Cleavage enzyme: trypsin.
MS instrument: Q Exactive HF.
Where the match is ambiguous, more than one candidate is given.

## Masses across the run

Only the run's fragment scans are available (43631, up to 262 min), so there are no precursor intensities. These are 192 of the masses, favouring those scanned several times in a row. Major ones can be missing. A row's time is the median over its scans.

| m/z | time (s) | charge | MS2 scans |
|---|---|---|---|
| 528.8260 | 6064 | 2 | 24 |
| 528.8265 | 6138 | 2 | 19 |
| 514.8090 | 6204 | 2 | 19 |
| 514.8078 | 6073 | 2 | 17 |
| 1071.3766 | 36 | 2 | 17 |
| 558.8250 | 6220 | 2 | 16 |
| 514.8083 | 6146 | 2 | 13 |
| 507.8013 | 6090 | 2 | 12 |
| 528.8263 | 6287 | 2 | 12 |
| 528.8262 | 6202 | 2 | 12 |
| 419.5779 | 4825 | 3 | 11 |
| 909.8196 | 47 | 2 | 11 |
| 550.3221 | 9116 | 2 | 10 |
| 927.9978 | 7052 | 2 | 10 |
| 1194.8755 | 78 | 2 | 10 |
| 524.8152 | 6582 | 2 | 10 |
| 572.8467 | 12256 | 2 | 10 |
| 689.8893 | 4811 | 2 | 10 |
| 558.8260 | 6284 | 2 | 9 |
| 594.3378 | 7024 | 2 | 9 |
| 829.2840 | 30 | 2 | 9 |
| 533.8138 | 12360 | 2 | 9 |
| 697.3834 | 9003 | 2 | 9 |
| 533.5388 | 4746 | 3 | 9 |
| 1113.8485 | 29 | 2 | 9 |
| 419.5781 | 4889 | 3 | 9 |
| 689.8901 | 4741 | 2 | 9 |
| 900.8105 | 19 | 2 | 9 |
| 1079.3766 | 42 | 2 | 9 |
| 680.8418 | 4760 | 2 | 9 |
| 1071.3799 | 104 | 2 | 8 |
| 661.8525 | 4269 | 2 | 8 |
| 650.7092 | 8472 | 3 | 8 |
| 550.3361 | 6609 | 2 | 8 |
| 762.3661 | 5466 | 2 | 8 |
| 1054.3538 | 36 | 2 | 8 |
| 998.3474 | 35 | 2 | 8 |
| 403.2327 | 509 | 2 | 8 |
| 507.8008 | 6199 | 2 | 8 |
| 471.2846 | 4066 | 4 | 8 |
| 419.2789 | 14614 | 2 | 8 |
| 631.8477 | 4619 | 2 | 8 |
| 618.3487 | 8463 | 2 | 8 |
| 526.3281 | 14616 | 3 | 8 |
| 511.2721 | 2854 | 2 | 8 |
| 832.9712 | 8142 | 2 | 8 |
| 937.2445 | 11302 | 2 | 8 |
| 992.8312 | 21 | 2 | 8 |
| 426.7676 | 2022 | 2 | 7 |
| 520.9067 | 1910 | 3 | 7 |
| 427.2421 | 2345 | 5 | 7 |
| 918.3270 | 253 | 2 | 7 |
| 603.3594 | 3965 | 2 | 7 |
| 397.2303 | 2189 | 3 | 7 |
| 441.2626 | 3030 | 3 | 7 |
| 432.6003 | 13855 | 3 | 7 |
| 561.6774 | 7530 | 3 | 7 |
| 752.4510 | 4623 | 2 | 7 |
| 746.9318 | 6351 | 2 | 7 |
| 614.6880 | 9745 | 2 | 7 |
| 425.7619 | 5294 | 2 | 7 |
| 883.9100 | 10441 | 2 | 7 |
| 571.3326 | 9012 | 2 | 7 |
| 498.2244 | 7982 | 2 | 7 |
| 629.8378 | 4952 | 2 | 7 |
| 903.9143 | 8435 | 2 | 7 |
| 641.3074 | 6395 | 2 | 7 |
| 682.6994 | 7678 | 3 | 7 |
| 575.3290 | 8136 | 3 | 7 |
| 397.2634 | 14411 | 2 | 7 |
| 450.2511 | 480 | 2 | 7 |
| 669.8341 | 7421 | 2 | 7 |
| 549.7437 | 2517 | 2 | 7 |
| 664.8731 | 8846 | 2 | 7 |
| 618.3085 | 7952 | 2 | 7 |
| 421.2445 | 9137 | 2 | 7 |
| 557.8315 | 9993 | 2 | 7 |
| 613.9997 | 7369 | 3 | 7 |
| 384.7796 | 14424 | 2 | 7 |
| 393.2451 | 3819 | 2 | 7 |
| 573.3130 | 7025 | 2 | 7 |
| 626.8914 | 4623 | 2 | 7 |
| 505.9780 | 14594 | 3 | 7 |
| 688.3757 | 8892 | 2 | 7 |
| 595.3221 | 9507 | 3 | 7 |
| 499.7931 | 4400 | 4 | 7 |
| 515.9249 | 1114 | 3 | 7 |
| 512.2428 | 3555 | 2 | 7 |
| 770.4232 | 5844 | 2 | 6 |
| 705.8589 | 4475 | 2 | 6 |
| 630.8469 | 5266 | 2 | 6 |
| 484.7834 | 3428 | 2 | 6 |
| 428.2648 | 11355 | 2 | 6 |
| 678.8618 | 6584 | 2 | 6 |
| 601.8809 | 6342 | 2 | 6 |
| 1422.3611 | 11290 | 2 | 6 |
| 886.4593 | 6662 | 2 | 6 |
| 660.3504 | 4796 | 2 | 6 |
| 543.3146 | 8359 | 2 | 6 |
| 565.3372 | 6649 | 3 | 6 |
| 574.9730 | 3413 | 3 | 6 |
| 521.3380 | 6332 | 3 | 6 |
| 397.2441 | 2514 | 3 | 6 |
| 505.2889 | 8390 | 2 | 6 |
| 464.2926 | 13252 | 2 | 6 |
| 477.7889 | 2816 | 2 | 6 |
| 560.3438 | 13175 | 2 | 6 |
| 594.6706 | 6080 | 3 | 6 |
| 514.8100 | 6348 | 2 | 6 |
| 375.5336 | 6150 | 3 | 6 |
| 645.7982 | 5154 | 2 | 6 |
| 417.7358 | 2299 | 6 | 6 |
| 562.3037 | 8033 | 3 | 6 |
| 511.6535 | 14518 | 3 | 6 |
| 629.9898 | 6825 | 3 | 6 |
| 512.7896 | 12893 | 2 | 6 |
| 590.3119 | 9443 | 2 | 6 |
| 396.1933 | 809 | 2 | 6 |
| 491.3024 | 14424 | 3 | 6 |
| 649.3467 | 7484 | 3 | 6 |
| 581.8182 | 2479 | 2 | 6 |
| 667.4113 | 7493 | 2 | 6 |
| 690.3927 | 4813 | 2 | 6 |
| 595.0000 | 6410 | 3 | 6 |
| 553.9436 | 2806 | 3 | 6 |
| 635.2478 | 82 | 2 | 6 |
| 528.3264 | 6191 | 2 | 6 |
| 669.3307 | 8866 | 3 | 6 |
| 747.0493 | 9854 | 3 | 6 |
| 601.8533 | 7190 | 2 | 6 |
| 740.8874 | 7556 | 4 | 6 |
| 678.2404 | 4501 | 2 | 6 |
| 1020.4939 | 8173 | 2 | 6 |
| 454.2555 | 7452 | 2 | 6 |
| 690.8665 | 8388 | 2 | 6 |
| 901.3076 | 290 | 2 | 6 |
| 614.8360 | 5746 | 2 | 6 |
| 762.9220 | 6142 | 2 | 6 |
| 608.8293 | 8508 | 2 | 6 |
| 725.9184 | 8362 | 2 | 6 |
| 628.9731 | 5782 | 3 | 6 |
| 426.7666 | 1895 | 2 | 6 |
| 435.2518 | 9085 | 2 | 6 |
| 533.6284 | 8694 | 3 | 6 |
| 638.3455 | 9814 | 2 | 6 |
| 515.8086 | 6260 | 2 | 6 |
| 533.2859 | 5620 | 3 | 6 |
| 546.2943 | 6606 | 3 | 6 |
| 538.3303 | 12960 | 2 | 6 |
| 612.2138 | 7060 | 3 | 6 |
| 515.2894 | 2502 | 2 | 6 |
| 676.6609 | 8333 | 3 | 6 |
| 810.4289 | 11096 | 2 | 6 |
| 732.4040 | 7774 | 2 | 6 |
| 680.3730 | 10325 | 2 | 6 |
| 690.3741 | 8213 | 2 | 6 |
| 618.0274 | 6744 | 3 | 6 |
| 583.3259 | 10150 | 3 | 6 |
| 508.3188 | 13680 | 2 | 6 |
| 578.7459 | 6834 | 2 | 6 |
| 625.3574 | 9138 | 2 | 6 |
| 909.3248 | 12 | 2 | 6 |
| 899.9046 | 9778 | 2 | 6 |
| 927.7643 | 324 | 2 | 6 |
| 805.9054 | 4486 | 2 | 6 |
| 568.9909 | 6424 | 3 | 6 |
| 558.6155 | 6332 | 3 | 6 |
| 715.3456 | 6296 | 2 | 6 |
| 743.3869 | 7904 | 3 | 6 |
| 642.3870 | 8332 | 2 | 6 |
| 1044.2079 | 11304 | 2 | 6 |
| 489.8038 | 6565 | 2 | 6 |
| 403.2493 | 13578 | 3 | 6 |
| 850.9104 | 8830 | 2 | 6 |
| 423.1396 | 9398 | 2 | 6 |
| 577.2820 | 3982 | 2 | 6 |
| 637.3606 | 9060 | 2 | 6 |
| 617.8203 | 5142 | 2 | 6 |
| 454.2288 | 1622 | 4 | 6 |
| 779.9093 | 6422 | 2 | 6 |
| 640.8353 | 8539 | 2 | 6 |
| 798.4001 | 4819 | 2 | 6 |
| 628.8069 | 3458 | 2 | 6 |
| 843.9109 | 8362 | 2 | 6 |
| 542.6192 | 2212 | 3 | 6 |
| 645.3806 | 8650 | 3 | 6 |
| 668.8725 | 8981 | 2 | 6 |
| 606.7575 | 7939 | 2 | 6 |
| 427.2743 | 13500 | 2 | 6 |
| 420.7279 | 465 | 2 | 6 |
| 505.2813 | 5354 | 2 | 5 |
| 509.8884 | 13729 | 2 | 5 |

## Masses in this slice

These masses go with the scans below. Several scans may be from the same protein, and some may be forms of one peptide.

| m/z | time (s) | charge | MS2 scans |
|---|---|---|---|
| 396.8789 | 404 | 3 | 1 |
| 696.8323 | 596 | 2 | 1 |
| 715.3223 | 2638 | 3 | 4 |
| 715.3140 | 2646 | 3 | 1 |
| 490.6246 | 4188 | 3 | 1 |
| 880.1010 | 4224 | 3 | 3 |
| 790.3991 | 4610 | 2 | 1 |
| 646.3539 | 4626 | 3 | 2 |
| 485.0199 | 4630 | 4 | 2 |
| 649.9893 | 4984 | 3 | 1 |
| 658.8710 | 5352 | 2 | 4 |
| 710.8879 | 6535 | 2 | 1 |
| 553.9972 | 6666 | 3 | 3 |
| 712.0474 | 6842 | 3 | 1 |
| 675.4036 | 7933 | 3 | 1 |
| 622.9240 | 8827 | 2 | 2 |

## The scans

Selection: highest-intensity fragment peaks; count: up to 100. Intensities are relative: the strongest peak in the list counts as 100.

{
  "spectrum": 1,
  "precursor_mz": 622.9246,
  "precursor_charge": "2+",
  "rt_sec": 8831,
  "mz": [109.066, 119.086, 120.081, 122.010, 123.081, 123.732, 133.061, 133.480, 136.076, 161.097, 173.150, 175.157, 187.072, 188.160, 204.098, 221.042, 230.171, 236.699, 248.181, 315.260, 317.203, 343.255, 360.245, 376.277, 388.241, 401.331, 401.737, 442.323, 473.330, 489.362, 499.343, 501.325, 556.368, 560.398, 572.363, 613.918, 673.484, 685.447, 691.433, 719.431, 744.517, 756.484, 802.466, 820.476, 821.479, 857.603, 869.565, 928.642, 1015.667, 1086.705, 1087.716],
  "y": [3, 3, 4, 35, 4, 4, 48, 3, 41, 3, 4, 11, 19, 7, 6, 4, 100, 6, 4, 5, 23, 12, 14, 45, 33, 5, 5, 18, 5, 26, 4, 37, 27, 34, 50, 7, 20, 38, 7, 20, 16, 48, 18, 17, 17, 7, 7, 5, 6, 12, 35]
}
Call: [+229.1629]-SALALAIK[+229.1629]
Reliability: 99%
Peak assignments: 230.171 tag ion; 317.203 b1; 360.245 a2; 376.277 y1; 388.241 b2; 473.330 a3; 489.362 y2; 501.325 b3; 560.398 y3; 572.363 b4; 613.918 precursor-H2O²⁺; 673.484 y4; 685.447 b5; 744.517 y5; 756.484 b6; 857.603 y6; 869.565 b7; 928.642 y7

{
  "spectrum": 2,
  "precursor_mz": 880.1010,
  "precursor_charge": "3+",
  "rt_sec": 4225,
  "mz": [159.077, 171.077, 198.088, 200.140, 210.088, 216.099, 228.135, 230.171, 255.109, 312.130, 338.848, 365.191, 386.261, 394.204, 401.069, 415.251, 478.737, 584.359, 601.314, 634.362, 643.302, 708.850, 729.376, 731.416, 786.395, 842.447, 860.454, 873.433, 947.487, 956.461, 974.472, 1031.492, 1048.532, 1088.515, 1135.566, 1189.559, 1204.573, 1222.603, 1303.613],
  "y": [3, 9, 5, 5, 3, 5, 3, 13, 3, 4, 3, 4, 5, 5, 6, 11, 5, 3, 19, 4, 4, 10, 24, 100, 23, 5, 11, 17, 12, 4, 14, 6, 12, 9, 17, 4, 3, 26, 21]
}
Call: [+229.1629]-GQGEQGSTGGTNISSTSEPK[+229.1629]EE
Reliability: 99%
Peak assignments: 159.077 internal TG; 198.088 internal TN-H2O; 200.140 internal NI-CO; 216.099 internal TN; 228.135 internal NI; 230.171 tag ion; 415.251 b2; 584.359 internal EPK[+229.1629]; 601.314 b4; 634.362 y3; 729.376 b5; 731.416 y4; 786.395 b6; 842.447 y5-H2O; 860.454 y5; 873.433 b7; 947.487 y6; 956.461 b8-H2O; 974.472 b8; 1031.492 b9; 1048.532 y7; 1088.515 b10; 1135.566 y8; 1189.559 b11; 1204.573 y9-H2O; 1222.603 y9; 1303.613 b12

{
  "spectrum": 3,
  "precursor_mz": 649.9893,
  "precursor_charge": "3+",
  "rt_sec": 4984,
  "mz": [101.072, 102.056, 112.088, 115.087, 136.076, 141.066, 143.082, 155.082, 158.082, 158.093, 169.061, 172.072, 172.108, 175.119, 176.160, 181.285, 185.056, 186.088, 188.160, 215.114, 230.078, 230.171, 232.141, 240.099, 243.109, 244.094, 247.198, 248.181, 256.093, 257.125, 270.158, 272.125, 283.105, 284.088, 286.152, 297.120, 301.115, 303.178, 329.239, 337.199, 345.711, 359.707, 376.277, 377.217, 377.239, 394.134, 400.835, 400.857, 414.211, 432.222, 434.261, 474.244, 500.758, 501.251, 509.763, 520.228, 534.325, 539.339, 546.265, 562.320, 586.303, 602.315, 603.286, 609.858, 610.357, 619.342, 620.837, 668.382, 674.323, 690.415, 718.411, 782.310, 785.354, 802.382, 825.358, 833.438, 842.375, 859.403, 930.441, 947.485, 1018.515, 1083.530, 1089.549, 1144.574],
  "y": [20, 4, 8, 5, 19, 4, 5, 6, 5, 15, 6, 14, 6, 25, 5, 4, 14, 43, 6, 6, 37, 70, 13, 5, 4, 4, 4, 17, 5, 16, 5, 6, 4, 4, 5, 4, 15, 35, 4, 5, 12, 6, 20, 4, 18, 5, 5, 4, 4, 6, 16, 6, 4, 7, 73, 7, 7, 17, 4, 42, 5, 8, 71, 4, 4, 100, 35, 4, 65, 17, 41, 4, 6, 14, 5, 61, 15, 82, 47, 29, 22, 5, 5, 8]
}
Call: [+229.1629]-FGQGVDNAAGQAGNEAGR
Reliability: 99%
Peak assignments: 101.072 immonium Q; 102.056 immonium E; 112.088 immonium R-NH3; 115.087 internal AA-CO; 143.082 internal AA; 158.093 y1-NH3; 172.072 internal GN; 175.119 y1; 186.088 internal GQ; 215.114 y2-NH3; 230.078 internal DN; 230.171 tag ion; 232.141 y2; 243.109 internal GQG; 244.094 internal NE; 257.125 internal NAA; 272.125 internal GVD; 286.152 y3-NH3; 301.115 internal DNA; 303.178 y3; 377.239 b1; 414.211 y4-H2O; 432.222 y4; 434.261 b2; 534.325 a3; 546.265 y5; 562.320 b3; 602.315 b4-NH3; 603.286 y6; 619.342 b4; 674.323 y7; 690.415 a5; 718.411 b5; 785.354 y8-NH3; 802.382 y8; 833.438 b6; 842.375 y9-NH3; 859.403 y9; 930.441 y10; 947.485 b7; 1018.515 b8; 1089.549 b9

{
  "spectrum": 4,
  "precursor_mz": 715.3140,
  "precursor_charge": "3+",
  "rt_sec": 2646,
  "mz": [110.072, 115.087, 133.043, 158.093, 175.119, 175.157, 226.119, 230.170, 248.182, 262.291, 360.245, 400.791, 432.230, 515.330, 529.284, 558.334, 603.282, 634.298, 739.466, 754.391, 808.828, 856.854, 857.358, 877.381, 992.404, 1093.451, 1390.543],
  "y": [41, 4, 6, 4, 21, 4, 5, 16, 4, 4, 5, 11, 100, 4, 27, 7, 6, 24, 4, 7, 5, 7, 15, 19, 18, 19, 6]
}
Call: [+229.1629]-SDPPQC[+57.0215]HTDQDC[+57.0215]LGER
Reliability: 90%
Peak assignments: 110.072 immonium H; 133.043 immonium C(cam); 158.093 y1-NH3; 175.119 y1; 226.119 internal PQ; 230.170 tag ion; 432.230 b2; 529.284 b3; 634.298 y5; 754.391 b5; 856.854 y14²⁺; 877.381 y7; 992.404 y8; 1093.451 y9; 1390.543 y11

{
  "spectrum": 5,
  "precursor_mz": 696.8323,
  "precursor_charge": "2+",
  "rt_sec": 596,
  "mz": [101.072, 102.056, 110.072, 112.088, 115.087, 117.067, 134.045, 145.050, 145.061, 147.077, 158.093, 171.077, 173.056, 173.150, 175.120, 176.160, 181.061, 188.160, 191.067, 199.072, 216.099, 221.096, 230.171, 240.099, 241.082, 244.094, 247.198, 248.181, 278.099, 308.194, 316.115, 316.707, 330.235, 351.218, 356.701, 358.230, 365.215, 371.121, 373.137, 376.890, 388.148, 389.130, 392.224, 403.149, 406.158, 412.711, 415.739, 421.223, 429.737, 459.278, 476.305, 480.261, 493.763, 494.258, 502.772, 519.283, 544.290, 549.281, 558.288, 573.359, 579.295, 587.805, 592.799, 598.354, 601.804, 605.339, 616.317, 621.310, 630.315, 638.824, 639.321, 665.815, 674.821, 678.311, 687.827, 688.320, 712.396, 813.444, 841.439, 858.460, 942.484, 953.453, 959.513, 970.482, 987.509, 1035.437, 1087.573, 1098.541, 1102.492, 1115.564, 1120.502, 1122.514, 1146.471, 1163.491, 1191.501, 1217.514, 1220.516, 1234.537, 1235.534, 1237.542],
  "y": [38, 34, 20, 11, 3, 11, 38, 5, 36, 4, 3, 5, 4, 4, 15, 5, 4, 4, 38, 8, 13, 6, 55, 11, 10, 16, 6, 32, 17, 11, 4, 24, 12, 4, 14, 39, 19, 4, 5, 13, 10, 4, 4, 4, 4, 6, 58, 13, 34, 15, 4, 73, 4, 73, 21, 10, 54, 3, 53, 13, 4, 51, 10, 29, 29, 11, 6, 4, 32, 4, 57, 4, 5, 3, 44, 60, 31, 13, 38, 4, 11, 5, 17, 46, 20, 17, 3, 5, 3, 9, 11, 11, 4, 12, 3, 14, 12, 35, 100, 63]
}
Call: [+229.1629]-QTRNEEQSGD
Reliability: 99%
Peak assignments: 101.072 immonium Q; 102.056 immonium E; 112.088 immonium R-NH3; 134.045 y1; 173.056 y2-H2O; 191.067 y2; 230.171 tag ion; 278.099 y3; 330.235 a1; 358.230 b1; 373.137 internal NEE; 388.148 y4-H2O; 389.130 y4-NH3; 406.158 y4; 421.223 b5-NH3²⁺; 429.737 b5²⁺; 459.278 b2; 494.258 b6²⁺; 549.281 b7-H2O²⁺; 558.288 b7²⁺; 592.799 b8-H2O²⁺; 598.354 b3-NH3; 601.804 b8²⁺; 621.310 b9-H2O²⁺; 630.315 b9²⁺; 687.827 precursor-H2O²⁺; 688.320 precursor-NH3²⁺; 712.396 b4-NH3; 841.439 b5-NH3; 858.460 b5; 959.513 a6; 970.482 b6-NH3; 987.509 b6; 1035.437 y9; 1087.573 a7; 1098.541 b7-NH3; 1115.564 b7

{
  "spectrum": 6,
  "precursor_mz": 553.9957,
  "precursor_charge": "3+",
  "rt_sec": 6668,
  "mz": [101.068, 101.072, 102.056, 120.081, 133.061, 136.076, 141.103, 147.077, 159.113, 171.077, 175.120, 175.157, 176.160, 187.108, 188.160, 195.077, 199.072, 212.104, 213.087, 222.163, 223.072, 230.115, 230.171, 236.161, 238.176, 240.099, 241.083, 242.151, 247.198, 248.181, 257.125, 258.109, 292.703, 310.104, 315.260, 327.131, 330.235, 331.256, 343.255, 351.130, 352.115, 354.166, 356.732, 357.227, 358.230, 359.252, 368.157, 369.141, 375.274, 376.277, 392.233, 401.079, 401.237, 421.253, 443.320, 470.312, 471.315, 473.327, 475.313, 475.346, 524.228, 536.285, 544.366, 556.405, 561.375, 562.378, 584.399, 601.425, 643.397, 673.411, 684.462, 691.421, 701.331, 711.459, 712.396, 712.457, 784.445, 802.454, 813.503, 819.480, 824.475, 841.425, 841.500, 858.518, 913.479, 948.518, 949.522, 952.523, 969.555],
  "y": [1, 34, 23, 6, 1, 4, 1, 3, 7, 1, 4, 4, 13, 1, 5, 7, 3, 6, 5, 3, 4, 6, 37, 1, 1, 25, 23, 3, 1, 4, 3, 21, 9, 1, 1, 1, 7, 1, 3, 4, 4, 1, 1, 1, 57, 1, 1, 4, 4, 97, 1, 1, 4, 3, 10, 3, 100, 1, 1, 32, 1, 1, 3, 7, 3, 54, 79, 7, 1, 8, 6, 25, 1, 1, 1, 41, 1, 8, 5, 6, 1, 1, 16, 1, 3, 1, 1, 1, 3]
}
Call: [+229.1629]-QLLQEQESVK[+229.1629]
Reliability: 99%
Peak assignments: 101.072 immonium Q; 102.056 immonium E; 159.113 internal SV-CO; 187.108 internal SV; 230.115 internal QE-CO; 230.171 tag ion; 238.176 y2²⁺; 240.099 internal QE-H2O; 242.151 internal LQ; 258.109 internal QE; 330.235 a1; 358.230 b1; 359.252 y1-NH3; 376.277 y1; 401.237 y5-H2O²⁺; 443.320 a2; 471.315 b2; 475.346 y2; 544.366 y3-H2O; 556.405 a3; 562.378 y3; 584.399 b3; 673.411 y4-H2O; 684.462 a4; 691.421 y4; 712.457 b4; 802.454 y5-NH3; 813.503 a5; 819.480 y5; 824.475 b5-NH3; 841.500 b5; 948.518 y6; 949.522 y6 M+1; 969.555 b6

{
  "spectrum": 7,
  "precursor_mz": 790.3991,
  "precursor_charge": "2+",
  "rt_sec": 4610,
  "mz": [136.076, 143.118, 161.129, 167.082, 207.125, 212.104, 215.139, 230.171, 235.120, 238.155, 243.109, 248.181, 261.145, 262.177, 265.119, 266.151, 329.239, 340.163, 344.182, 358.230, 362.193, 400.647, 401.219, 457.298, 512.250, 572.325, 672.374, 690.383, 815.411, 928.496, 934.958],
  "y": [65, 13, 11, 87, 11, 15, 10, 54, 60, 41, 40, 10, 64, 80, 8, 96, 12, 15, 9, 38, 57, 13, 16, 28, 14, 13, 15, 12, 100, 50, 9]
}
Call: [+229.1629]-VQDQDLPNTPHS
Reliability: 99%
Peak assignments: 230.171 tag ion; 243.109 y2; 329.239 b1; 340.163 y3; 457.298 b2; 572.325 b3; 815.411 b5; 928.496 b6

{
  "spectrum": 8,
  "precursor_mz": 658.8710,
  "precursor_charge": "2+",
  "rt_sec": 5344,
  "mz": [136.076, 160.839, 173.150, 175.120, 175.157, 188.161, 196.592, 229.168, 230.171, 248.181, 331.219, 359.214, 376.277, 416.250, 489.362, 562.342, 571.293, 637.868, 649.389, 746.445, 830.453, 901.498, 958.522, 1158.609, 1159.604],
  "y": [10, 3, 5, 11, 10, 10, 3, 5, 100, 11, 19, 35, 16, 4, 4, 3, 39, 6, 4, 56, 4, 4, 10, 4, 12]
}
Call: [+229.1629]-EPDPC[+57.0215]LK[+229.1629]
Reliability: 95%
Peak assignments: 230.171 tag ion; 331.219 a1; 359.214 b1; 376.277 y1; 489.362 y2; 571.293 b3; 649.389 y3; 746.445 y4; 958.522 y6

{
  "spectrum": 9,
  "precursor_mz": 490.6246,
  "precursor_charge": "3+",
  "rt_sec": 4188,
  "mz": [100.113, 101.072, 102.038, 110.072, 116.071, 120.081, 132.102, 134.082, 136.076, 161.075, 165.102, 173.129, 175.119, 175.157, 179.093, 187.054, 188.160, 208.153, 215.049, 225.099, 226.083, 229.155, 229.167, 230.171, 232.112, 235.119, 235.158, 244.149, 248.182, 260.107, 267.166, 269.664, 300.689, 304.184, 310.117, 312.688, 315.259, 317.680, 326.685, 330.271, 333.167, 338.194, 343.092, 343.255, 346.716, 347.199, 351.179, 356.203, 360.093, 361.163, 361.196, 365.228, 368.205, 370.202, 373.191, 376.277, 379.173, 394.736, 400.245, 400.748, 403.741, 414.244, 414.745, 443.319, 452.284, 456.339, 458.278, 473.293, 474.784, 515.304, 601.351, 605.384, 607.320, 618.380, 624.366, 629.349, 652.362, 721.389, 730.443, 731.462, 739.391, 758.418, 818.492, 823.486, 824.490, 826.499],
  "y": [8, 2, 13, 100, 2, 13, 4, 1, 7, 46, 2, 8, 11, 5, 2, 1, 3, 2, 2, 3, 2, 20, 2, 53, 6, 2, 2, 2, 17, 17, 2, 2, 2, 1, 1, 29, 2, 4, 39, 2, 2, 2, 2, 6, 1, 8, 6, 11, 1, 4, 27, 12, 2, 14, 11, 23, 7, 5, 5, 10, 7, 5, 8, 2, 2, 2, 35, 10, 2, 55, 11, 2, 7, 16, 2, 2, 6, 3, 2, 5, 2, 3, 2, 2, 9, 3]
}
Call: [+229.1629]-LGDHSLQNK[+229.1629]
Reliability: 95%
Peak assignments: 101.072 immonium Q; 110.072 immonium H; 225.099 internal HS; 230.171 tag ion; 310.117 internal GDH; 315.259 a1; 317.680 b4-H2O²⁺; 326.685 b4²⁺; 343.255 b1; 361.196 b5-H2O²⁺; 370.202 b5²⁺; 376.277 y1; 400.748 y5-H2O²⁺; 473.293 y2-NH3; 515.304 b3; 601.351 y3-NH3; 618.380 y3; 624.366 a4; 652.362 b4; 721.389 b5-H2O; 731.462 y4; 739.391 b5; 818.492 y5

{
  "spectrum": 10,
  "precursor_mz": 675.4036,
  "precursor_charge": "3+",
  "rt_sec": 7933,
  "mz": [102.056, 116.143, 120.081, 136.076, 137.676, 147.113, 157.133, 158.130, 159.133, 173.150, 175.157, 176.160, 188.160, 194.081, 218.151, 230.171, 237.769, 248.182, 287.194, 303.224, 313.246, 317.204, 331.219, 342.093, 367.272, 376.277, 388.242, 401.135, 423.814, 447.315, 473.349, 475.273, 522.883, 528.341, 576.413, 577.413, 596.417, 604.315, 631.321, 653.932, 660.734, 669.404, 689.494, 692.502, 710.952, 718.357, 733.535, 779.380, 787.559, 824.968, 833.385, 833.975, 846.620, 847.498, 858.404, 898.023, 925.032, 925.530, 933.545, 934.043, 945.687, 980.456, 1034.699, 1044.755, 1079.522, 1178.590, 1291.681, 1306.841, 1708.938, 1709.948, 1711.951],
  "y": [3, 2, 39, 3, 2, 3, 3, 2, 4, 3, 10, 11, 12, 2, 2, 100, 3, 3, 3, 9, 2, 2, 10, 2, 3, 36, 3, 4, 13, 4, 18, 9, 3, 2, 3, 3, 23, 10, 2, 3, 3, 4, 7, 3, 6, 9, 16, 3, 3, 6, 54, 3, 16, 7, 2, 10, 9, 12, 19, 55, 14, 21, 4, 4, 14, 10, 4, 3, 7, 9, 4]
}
Call: [+229.1629]-TGSENDFVVLK[+229.1629]K[+229.1629]
Reliability: 99%
Peak assignments: 102.056 immonium E; 120.081 immonium F; 230.171 tag ion; 303.224 a1; 331.219 b1; 367.272 y2²⁺; 376.277 y1; 388.242 b2; 423.814 y3²⁺; 473.349 y4²⁺; 475.273 b3; 522.883 y5²⁺; 596.417 y6²⁺; 604.315 b4; 653.932 y7²⁺; 669.404 precursor-H2O³⁺; 710.952 y8²⁺; 718.357 b5; 733.535 y2; 824.968 b11²⁺; 833.385 b6; 846.620 y3; 847.498 y11²⁺; 945.687 y4; 980.456 b7; 1044.755 y5; 1079.522 b8; 1178.590 b9; 1291.681 b10

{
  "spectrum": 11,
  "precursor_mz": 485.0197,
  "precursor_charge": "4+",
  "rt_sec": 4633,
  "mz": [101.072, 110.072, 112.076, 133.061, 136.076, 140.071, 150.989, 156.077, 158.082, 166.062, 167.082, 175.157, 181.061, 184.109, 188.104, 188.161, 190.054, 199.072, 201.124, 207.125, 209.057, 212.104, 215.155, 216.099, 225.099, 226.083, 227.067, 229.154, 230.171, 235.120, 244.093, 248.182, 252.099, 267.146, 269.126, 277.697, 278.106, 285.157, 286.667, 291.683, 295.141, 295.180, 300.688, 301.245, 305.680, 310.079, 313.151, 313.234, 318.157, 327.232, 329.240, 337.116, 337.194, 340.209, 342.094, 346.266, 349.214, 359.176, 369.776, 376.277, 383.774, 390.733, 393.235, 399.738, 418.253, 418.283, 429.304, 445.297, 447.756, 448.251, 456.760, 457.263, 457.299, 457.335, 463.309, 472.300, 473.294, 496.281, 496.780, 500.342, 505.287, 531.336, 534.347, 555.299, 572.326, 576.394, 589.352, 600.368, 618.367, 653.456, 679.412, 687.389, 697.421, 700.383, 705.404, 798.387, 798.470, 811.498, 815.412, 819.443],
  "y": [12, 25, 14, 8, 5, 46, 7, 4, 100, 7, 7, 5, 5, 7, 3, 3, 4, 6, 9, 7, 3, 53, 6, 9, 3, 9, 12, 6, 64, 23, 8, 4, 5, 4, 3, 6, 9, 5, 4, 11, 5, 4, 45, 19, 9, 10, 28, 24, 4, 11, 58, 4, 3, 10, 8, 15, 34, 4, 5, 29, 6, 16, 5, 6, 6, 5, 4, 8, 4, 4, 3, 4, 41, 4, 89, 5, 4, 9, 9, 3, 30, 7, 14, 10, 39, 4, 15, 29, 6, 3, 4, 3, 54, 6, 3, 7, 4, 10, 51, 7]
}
Compared with scan 7, the neutral mass is about 357.27 Da heavier. Recurring here: scan 7's b1, b2, b3 and b5. Moved by the same mass: scan 7's y2 to 600.368 (y3 here), y3 to 697.421 (y4 here).
Call: [+229.1629]-VQDQDLPNTPHSK[+229.1629]
Reliability: 99%
Peak assignments: 101.072 immonium Q; 110.072 immonium H; 184.109 internal PN-CO; 188.104 internal NT-CO; 207.125 internal PH-CO; 212.104 internal PN; 216.099 internal NT; 225.099 internal HS; 230.171 tag ion; 235.120 internal PH; 244.093 internal QD; 291.683 y3-H2O²⁺; 295.141 internal PNT-H2O; 300.688 y3²⁺; 301.245 a1; 313.151 internal PNT; 329.240 b1; 337.194 y7³⁺; 340.209 y4-H2O²⁺; 349.214 y4²⁺; 376.277 y1; 390.733 y5-H2O²⁺; 399.738 y5²⁺; 429.304 a2; 445.297 y2-H2O; 447.756 y6-H2O²⁺; 448.251 y6-NH3²⁺; 456.760 y6²⁺; 457.263 y6²⁺ M+1; 457.299 b2; 463.309 y2; 496.281 y7-H2O²⁺; 496.780 y7-H2O²⁺ M+1; 505.287 y7²⁺; 555.299 b3-NH3; 572.326 b3; 600.368 y3; 679.412 y4-H2O; 697.421 y4; 700.383 b4; 798.387 b5-NH3; 798.470 y5; 815.412 b5

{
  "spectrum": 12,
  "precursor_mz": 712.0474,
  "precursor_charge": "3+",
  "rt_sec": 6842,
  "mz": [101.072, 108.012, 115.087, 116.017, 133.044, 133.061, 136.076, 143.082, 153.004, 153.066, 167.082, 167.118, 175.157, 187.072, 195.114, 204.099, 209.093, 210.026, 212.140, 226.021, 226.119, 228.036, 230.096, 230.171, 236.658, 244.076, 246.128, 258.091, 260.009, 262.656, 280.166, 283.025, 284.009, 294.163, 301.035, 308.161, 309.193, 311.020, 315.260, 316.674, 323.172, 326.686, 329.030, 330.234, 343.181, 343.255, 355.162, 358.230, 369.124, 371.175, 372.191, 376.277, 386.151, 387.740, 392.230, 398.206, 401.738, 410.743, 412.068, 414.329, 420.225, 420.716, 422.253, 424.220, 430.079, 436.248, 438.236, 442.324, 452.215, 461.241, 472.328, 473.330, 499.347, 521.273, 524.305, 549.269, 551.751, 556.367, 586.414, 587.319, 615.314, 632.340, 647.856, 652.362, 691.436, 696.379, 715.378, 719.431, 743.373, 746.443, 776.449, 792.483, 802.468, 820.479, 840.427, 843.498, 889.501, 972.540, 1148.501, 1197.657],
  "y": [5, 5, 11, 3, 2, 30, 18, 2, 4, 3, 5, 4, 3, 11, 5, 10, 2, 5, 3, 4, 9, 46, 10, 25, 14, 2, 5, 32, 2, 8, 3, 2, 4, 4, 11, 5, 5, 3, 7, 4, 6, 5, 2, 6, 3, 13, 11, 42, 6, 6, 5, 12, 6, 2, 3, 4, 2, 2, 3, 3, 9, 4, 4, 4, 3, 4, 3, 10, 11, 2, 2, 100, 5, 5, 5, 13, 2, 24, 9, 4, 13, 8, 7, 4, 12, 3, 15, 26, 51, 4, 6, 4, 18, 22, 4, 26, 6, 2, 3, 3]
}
Call: [+229.1629]-QPC[+57.0215]QPPPQEPC[+57.0215]IPK[+229.1629]
Reliability: 99%
Peak assignments: 101.072 immonium Q; 133.044 immonium C(cam); 230.171 tag ion; 323.172 internal QPP; 330.234 a1; 355.162 internal PQE; 358.230 b1; 371.175 internal PC[+57.0215]I; 376.277 y1; 386.151 internal PC[+57.0215]Q; 420.225 internal QPPP; 422.253 y5²⁺; 452.215 internal PPQE; 473.330 y2; 549.269 internal PPPQE; 586.414 y3; 587.319 a3; 615.314 b3; 647.856 y9²⁺; 696.379 y10²⁺; 715.378 a4; 743.373 b4; 746.443 y4; 840.427 b5; 843.498 y5; 972.540 y6; 1197.657 y8

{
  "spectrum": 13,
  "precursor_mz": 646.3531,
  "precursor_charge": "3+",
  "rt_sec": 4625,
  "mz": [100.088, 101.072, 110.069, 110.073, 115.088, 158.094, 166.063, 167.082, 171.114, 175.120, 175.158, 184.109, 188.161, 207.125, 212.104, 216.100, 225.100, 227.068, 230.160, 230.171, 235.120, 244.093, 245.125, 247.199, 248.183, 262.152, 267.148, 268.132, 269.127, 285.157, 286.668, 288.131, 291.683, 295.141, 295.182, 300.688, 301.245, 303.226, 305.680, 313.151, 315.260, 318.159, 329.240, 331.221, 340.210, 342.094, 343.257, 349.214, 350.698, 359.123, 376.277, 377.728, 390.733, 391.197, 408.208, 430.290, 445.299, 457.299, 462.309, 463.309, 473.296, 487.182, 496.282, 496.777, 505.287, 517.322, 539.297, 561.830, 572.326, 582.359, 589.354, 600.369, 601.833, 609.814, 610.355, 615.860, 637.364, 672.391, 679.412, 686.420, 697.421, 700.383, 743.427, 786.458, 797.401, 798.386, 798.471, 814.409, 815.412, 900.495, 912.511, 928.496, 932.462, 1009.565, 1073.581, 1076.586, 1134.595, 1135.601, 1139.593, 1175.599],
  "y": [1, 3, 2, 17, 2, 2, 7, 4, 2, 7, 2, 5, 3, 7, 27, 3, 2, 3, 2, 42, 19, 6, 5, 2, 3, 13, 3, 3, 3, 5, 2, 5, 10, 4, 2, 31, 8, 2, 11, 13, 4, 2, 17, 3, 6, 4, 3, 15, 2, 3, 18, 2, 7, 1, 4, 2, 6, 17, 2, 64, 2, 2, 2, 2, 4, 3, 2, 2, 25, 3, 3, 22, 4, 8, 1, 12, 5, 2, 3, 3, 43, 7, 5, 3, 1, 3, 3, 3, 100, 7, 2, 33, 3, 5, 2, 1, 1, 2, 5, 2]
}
The same neutral mass as scan 11, at another charge and at about the same time. Shared peaks include that scan's y1, y2, y3, y3²⁺, y4, y4²⁺, y5 and y7²⁺.
Call: [+229.1629]-VQDQDLPNTPHSK[+229.1629]
Reliability: 99%
Peak assignments: 101.072 immonium Q; 110.073 immonium H; 184.109 internal PN-CO; 207.125 internal PH-CO; 212.104 internal PN; 216.100 internal NT; 225.100 internal HS; 230.171 tag ion; 235.120 internal PH; 244.093 internal QD; 291.683 y3-H2O²⁺; 295.141 internal PNT-H2O; 300.688 y3²⁺; 301.245 a1; 313.151 internal PNT; 329.240 b1; 340.210 y4-H2O²⁺; 349.214 y4²⁺; 359.123 internal DQD; 376.277 y1; 390.733 y5-H2O²⁺; 445.299 y2-H2O; 457.299 b2; 463.309 y2; 487.182 internal QDQD; 496.282 y7-H2O²⁺; 496.777 y7-NH3²⁺; 505.287 y7²⁺; 561.830 y8²⁺; 572.326 b3; 582.359 y3-H2O; 600.369 y3; 672.391 a4; 679.412 y4-H2O; 697.421 y4; 700.383 b4; 797.401 b5-H2O; 798.386 b5-NH3; 798.471 y5; 815.412 b5; 912.511 y6; 928.496 b6; 1009.565 y7; 1139.593 b8

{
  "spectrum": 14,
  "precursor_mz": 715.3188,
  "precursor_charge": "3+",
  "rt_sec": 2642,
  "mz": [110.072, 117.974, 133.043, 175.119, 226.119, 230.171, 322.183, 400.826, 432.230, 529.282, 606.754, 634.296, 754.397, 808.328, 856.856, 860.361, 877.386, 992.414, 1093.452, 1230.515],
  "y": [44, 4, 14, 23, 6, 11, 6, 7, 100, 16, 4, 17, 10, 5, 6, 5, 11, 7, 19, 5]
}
Same precursor as scan 4 and at about the same time. The peaks in common include scan 4's b3, b5, y1, y5, y7, y8, y9 and y14²⁺.
Call: [+229.1629]-SDPPQC[+57.0215]HTDQDC[+57.0215]LGER
Reliability: 99%
Peak assignments: 110.072 immonium H; 133.043 immonium C(cam); 175.119 y1; 226.119 internal PQ; 230.171 tag ion; 432.230 b2; 529.282 b3; 606.754 y10-H2O²⁺; 634.296 y5; 754.397 b5; 808.328 y13²⁺; 856.856 y14²⁺; 860.361 y7-NH3; 877.386 y7; 992.414 y8; 1093.452 y9; 1230.515 y10

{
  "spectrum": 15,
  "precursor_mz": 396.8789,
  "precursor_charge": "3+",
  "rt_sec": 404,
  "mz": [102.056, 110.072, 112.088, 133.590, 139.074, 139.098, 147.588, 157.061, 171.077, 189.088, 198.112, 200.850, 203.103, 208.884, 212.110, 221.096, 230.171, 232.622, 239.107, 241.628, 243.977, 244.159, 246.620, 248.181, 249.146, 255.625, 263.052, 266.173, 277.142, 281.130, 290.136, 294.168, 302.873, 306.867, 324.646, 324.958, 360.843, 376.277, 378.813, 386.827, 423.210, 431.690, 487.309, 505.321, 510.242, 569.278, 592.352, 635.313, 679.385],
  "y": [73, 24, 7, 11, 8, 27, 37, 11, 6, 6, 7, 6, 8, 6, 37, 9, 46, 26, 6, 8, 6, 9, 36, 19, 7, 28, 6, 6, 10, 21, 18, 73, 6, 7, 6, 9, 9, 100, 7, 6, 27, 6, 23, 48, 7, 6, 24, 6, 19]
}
Call: RHESSSEK[+229.1629]
Reliability: 99%
Peak assignments: 102.056 immonium E; 110.072 immonium H; 112.088 immonium R-NH3; 139.074 b2-NH3²⁺; 147.588 b2²⁺; 203.103 b3-H2O²⁺; 212.110 b3²⁺; 230.171 tag ion; 244.159 y2-H2O²⁺; 246.620 b4-H2O²⁺; 255.625 b4²⁺; 266.173 a2; 277.142 b2-NH3; 290.136 b5-H2O²⁺; 294.168 b2; 376.277 y1; 423.210 b3; 487.309 y2-H2O; 505.321 y2; 510.242 b4; 592.352 y3; 679.385 y4

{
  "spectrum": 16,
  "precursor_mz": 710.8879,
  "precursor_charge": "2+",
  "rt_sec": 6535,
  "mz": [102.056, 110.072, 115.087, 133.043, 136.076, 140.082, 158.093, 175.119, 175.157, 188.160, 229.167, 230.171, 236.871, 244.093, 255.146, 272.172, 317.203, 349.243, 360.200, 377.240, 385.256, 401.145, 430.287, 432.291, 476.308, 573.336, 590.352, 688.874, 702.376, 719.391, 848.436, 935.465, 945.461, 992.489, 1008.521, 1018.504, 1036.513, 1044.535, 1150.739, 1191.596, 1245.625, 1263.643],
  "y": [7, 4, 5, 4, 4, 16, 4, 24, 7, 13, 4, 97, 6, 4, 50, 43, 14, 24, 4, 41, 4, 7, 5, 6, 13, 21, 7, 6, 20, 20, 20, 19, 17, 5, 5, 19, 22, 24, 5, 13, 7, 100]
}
Call: [+229.1629]-FVNEESTIPR
Reliability: 99%
Peak assignments: 102.056 immonium E; 158.093 y1-NH3; 175.119 y1; 230.171 tag ion; 244.093 internal NE; 255.146 y2-NH3; 272.172 y2; 349.243 a1; 377.240 b1; 385.256 y3; 476.308 b2; 573.336 y5; 590.352 b3; 702.376 y6; 719.391 b4; 848.436 b5; 935.465 b6; 945.461 y8; 1008.521 a7; 1018.504 b7-H2O; 1036.513 b7; 1044.535 y9

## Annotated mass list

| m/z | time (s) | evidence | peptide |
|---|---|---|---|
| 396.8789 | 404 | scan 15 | RHESSSEK[+229.1629] |
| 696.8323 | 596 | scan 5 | [+229.1629]-QTRNEEQSGD |
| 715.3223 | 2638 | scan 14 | [+229.1629]-SDPPQC[+57.0215]HTDQDC[+57.0215]LGER |
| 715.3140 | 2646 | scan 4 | [+229.1629]-SDPPQC[+57.0215]HTDQDC[+57.0215]LGER |
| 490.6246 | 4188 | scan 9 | [+229.1629]-LGDHSLQNK[+229.1629] |
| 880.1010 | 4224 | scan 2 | [+229.1629]-GQGEQGSTGGTNISSTSEPK[+229.1629]EE |
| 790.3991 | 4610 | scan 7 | [+229.1629]-VQDQDLPNTPHS |
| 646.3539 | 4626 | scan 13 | [+229.1629]-VQDQDLPNTPHSK[+229.1629] |
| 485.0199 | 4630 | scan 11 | [+229.1629]-VQDQDLPNTPHSK[+229.1629] |
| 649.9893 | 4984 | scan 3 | [+229.1629]-FGQGVDNAAGQAGNEAGR |
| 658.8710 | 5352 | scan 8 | [+229.1629]-EPDPC[+57.0215]LK[+229.1629] |
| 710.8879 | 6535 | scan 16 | [+229.1629]-FVNEESTIPR |
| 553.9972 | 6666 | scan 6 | [+229.1629]-QLLQEQESVK[+229.1629] |
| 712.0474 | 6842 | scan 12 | [+229.1629]-QPC[+57.0215]QPPPQEPC[+57.0215]IPK[+229.1629] |
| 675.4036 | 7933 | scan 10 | [+229.1629]-TGSENDFVVLK[+229.1629]K[+229.1629] |
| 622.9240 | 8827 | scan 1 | [+229.1629]-SALALAIK[+229.1629] |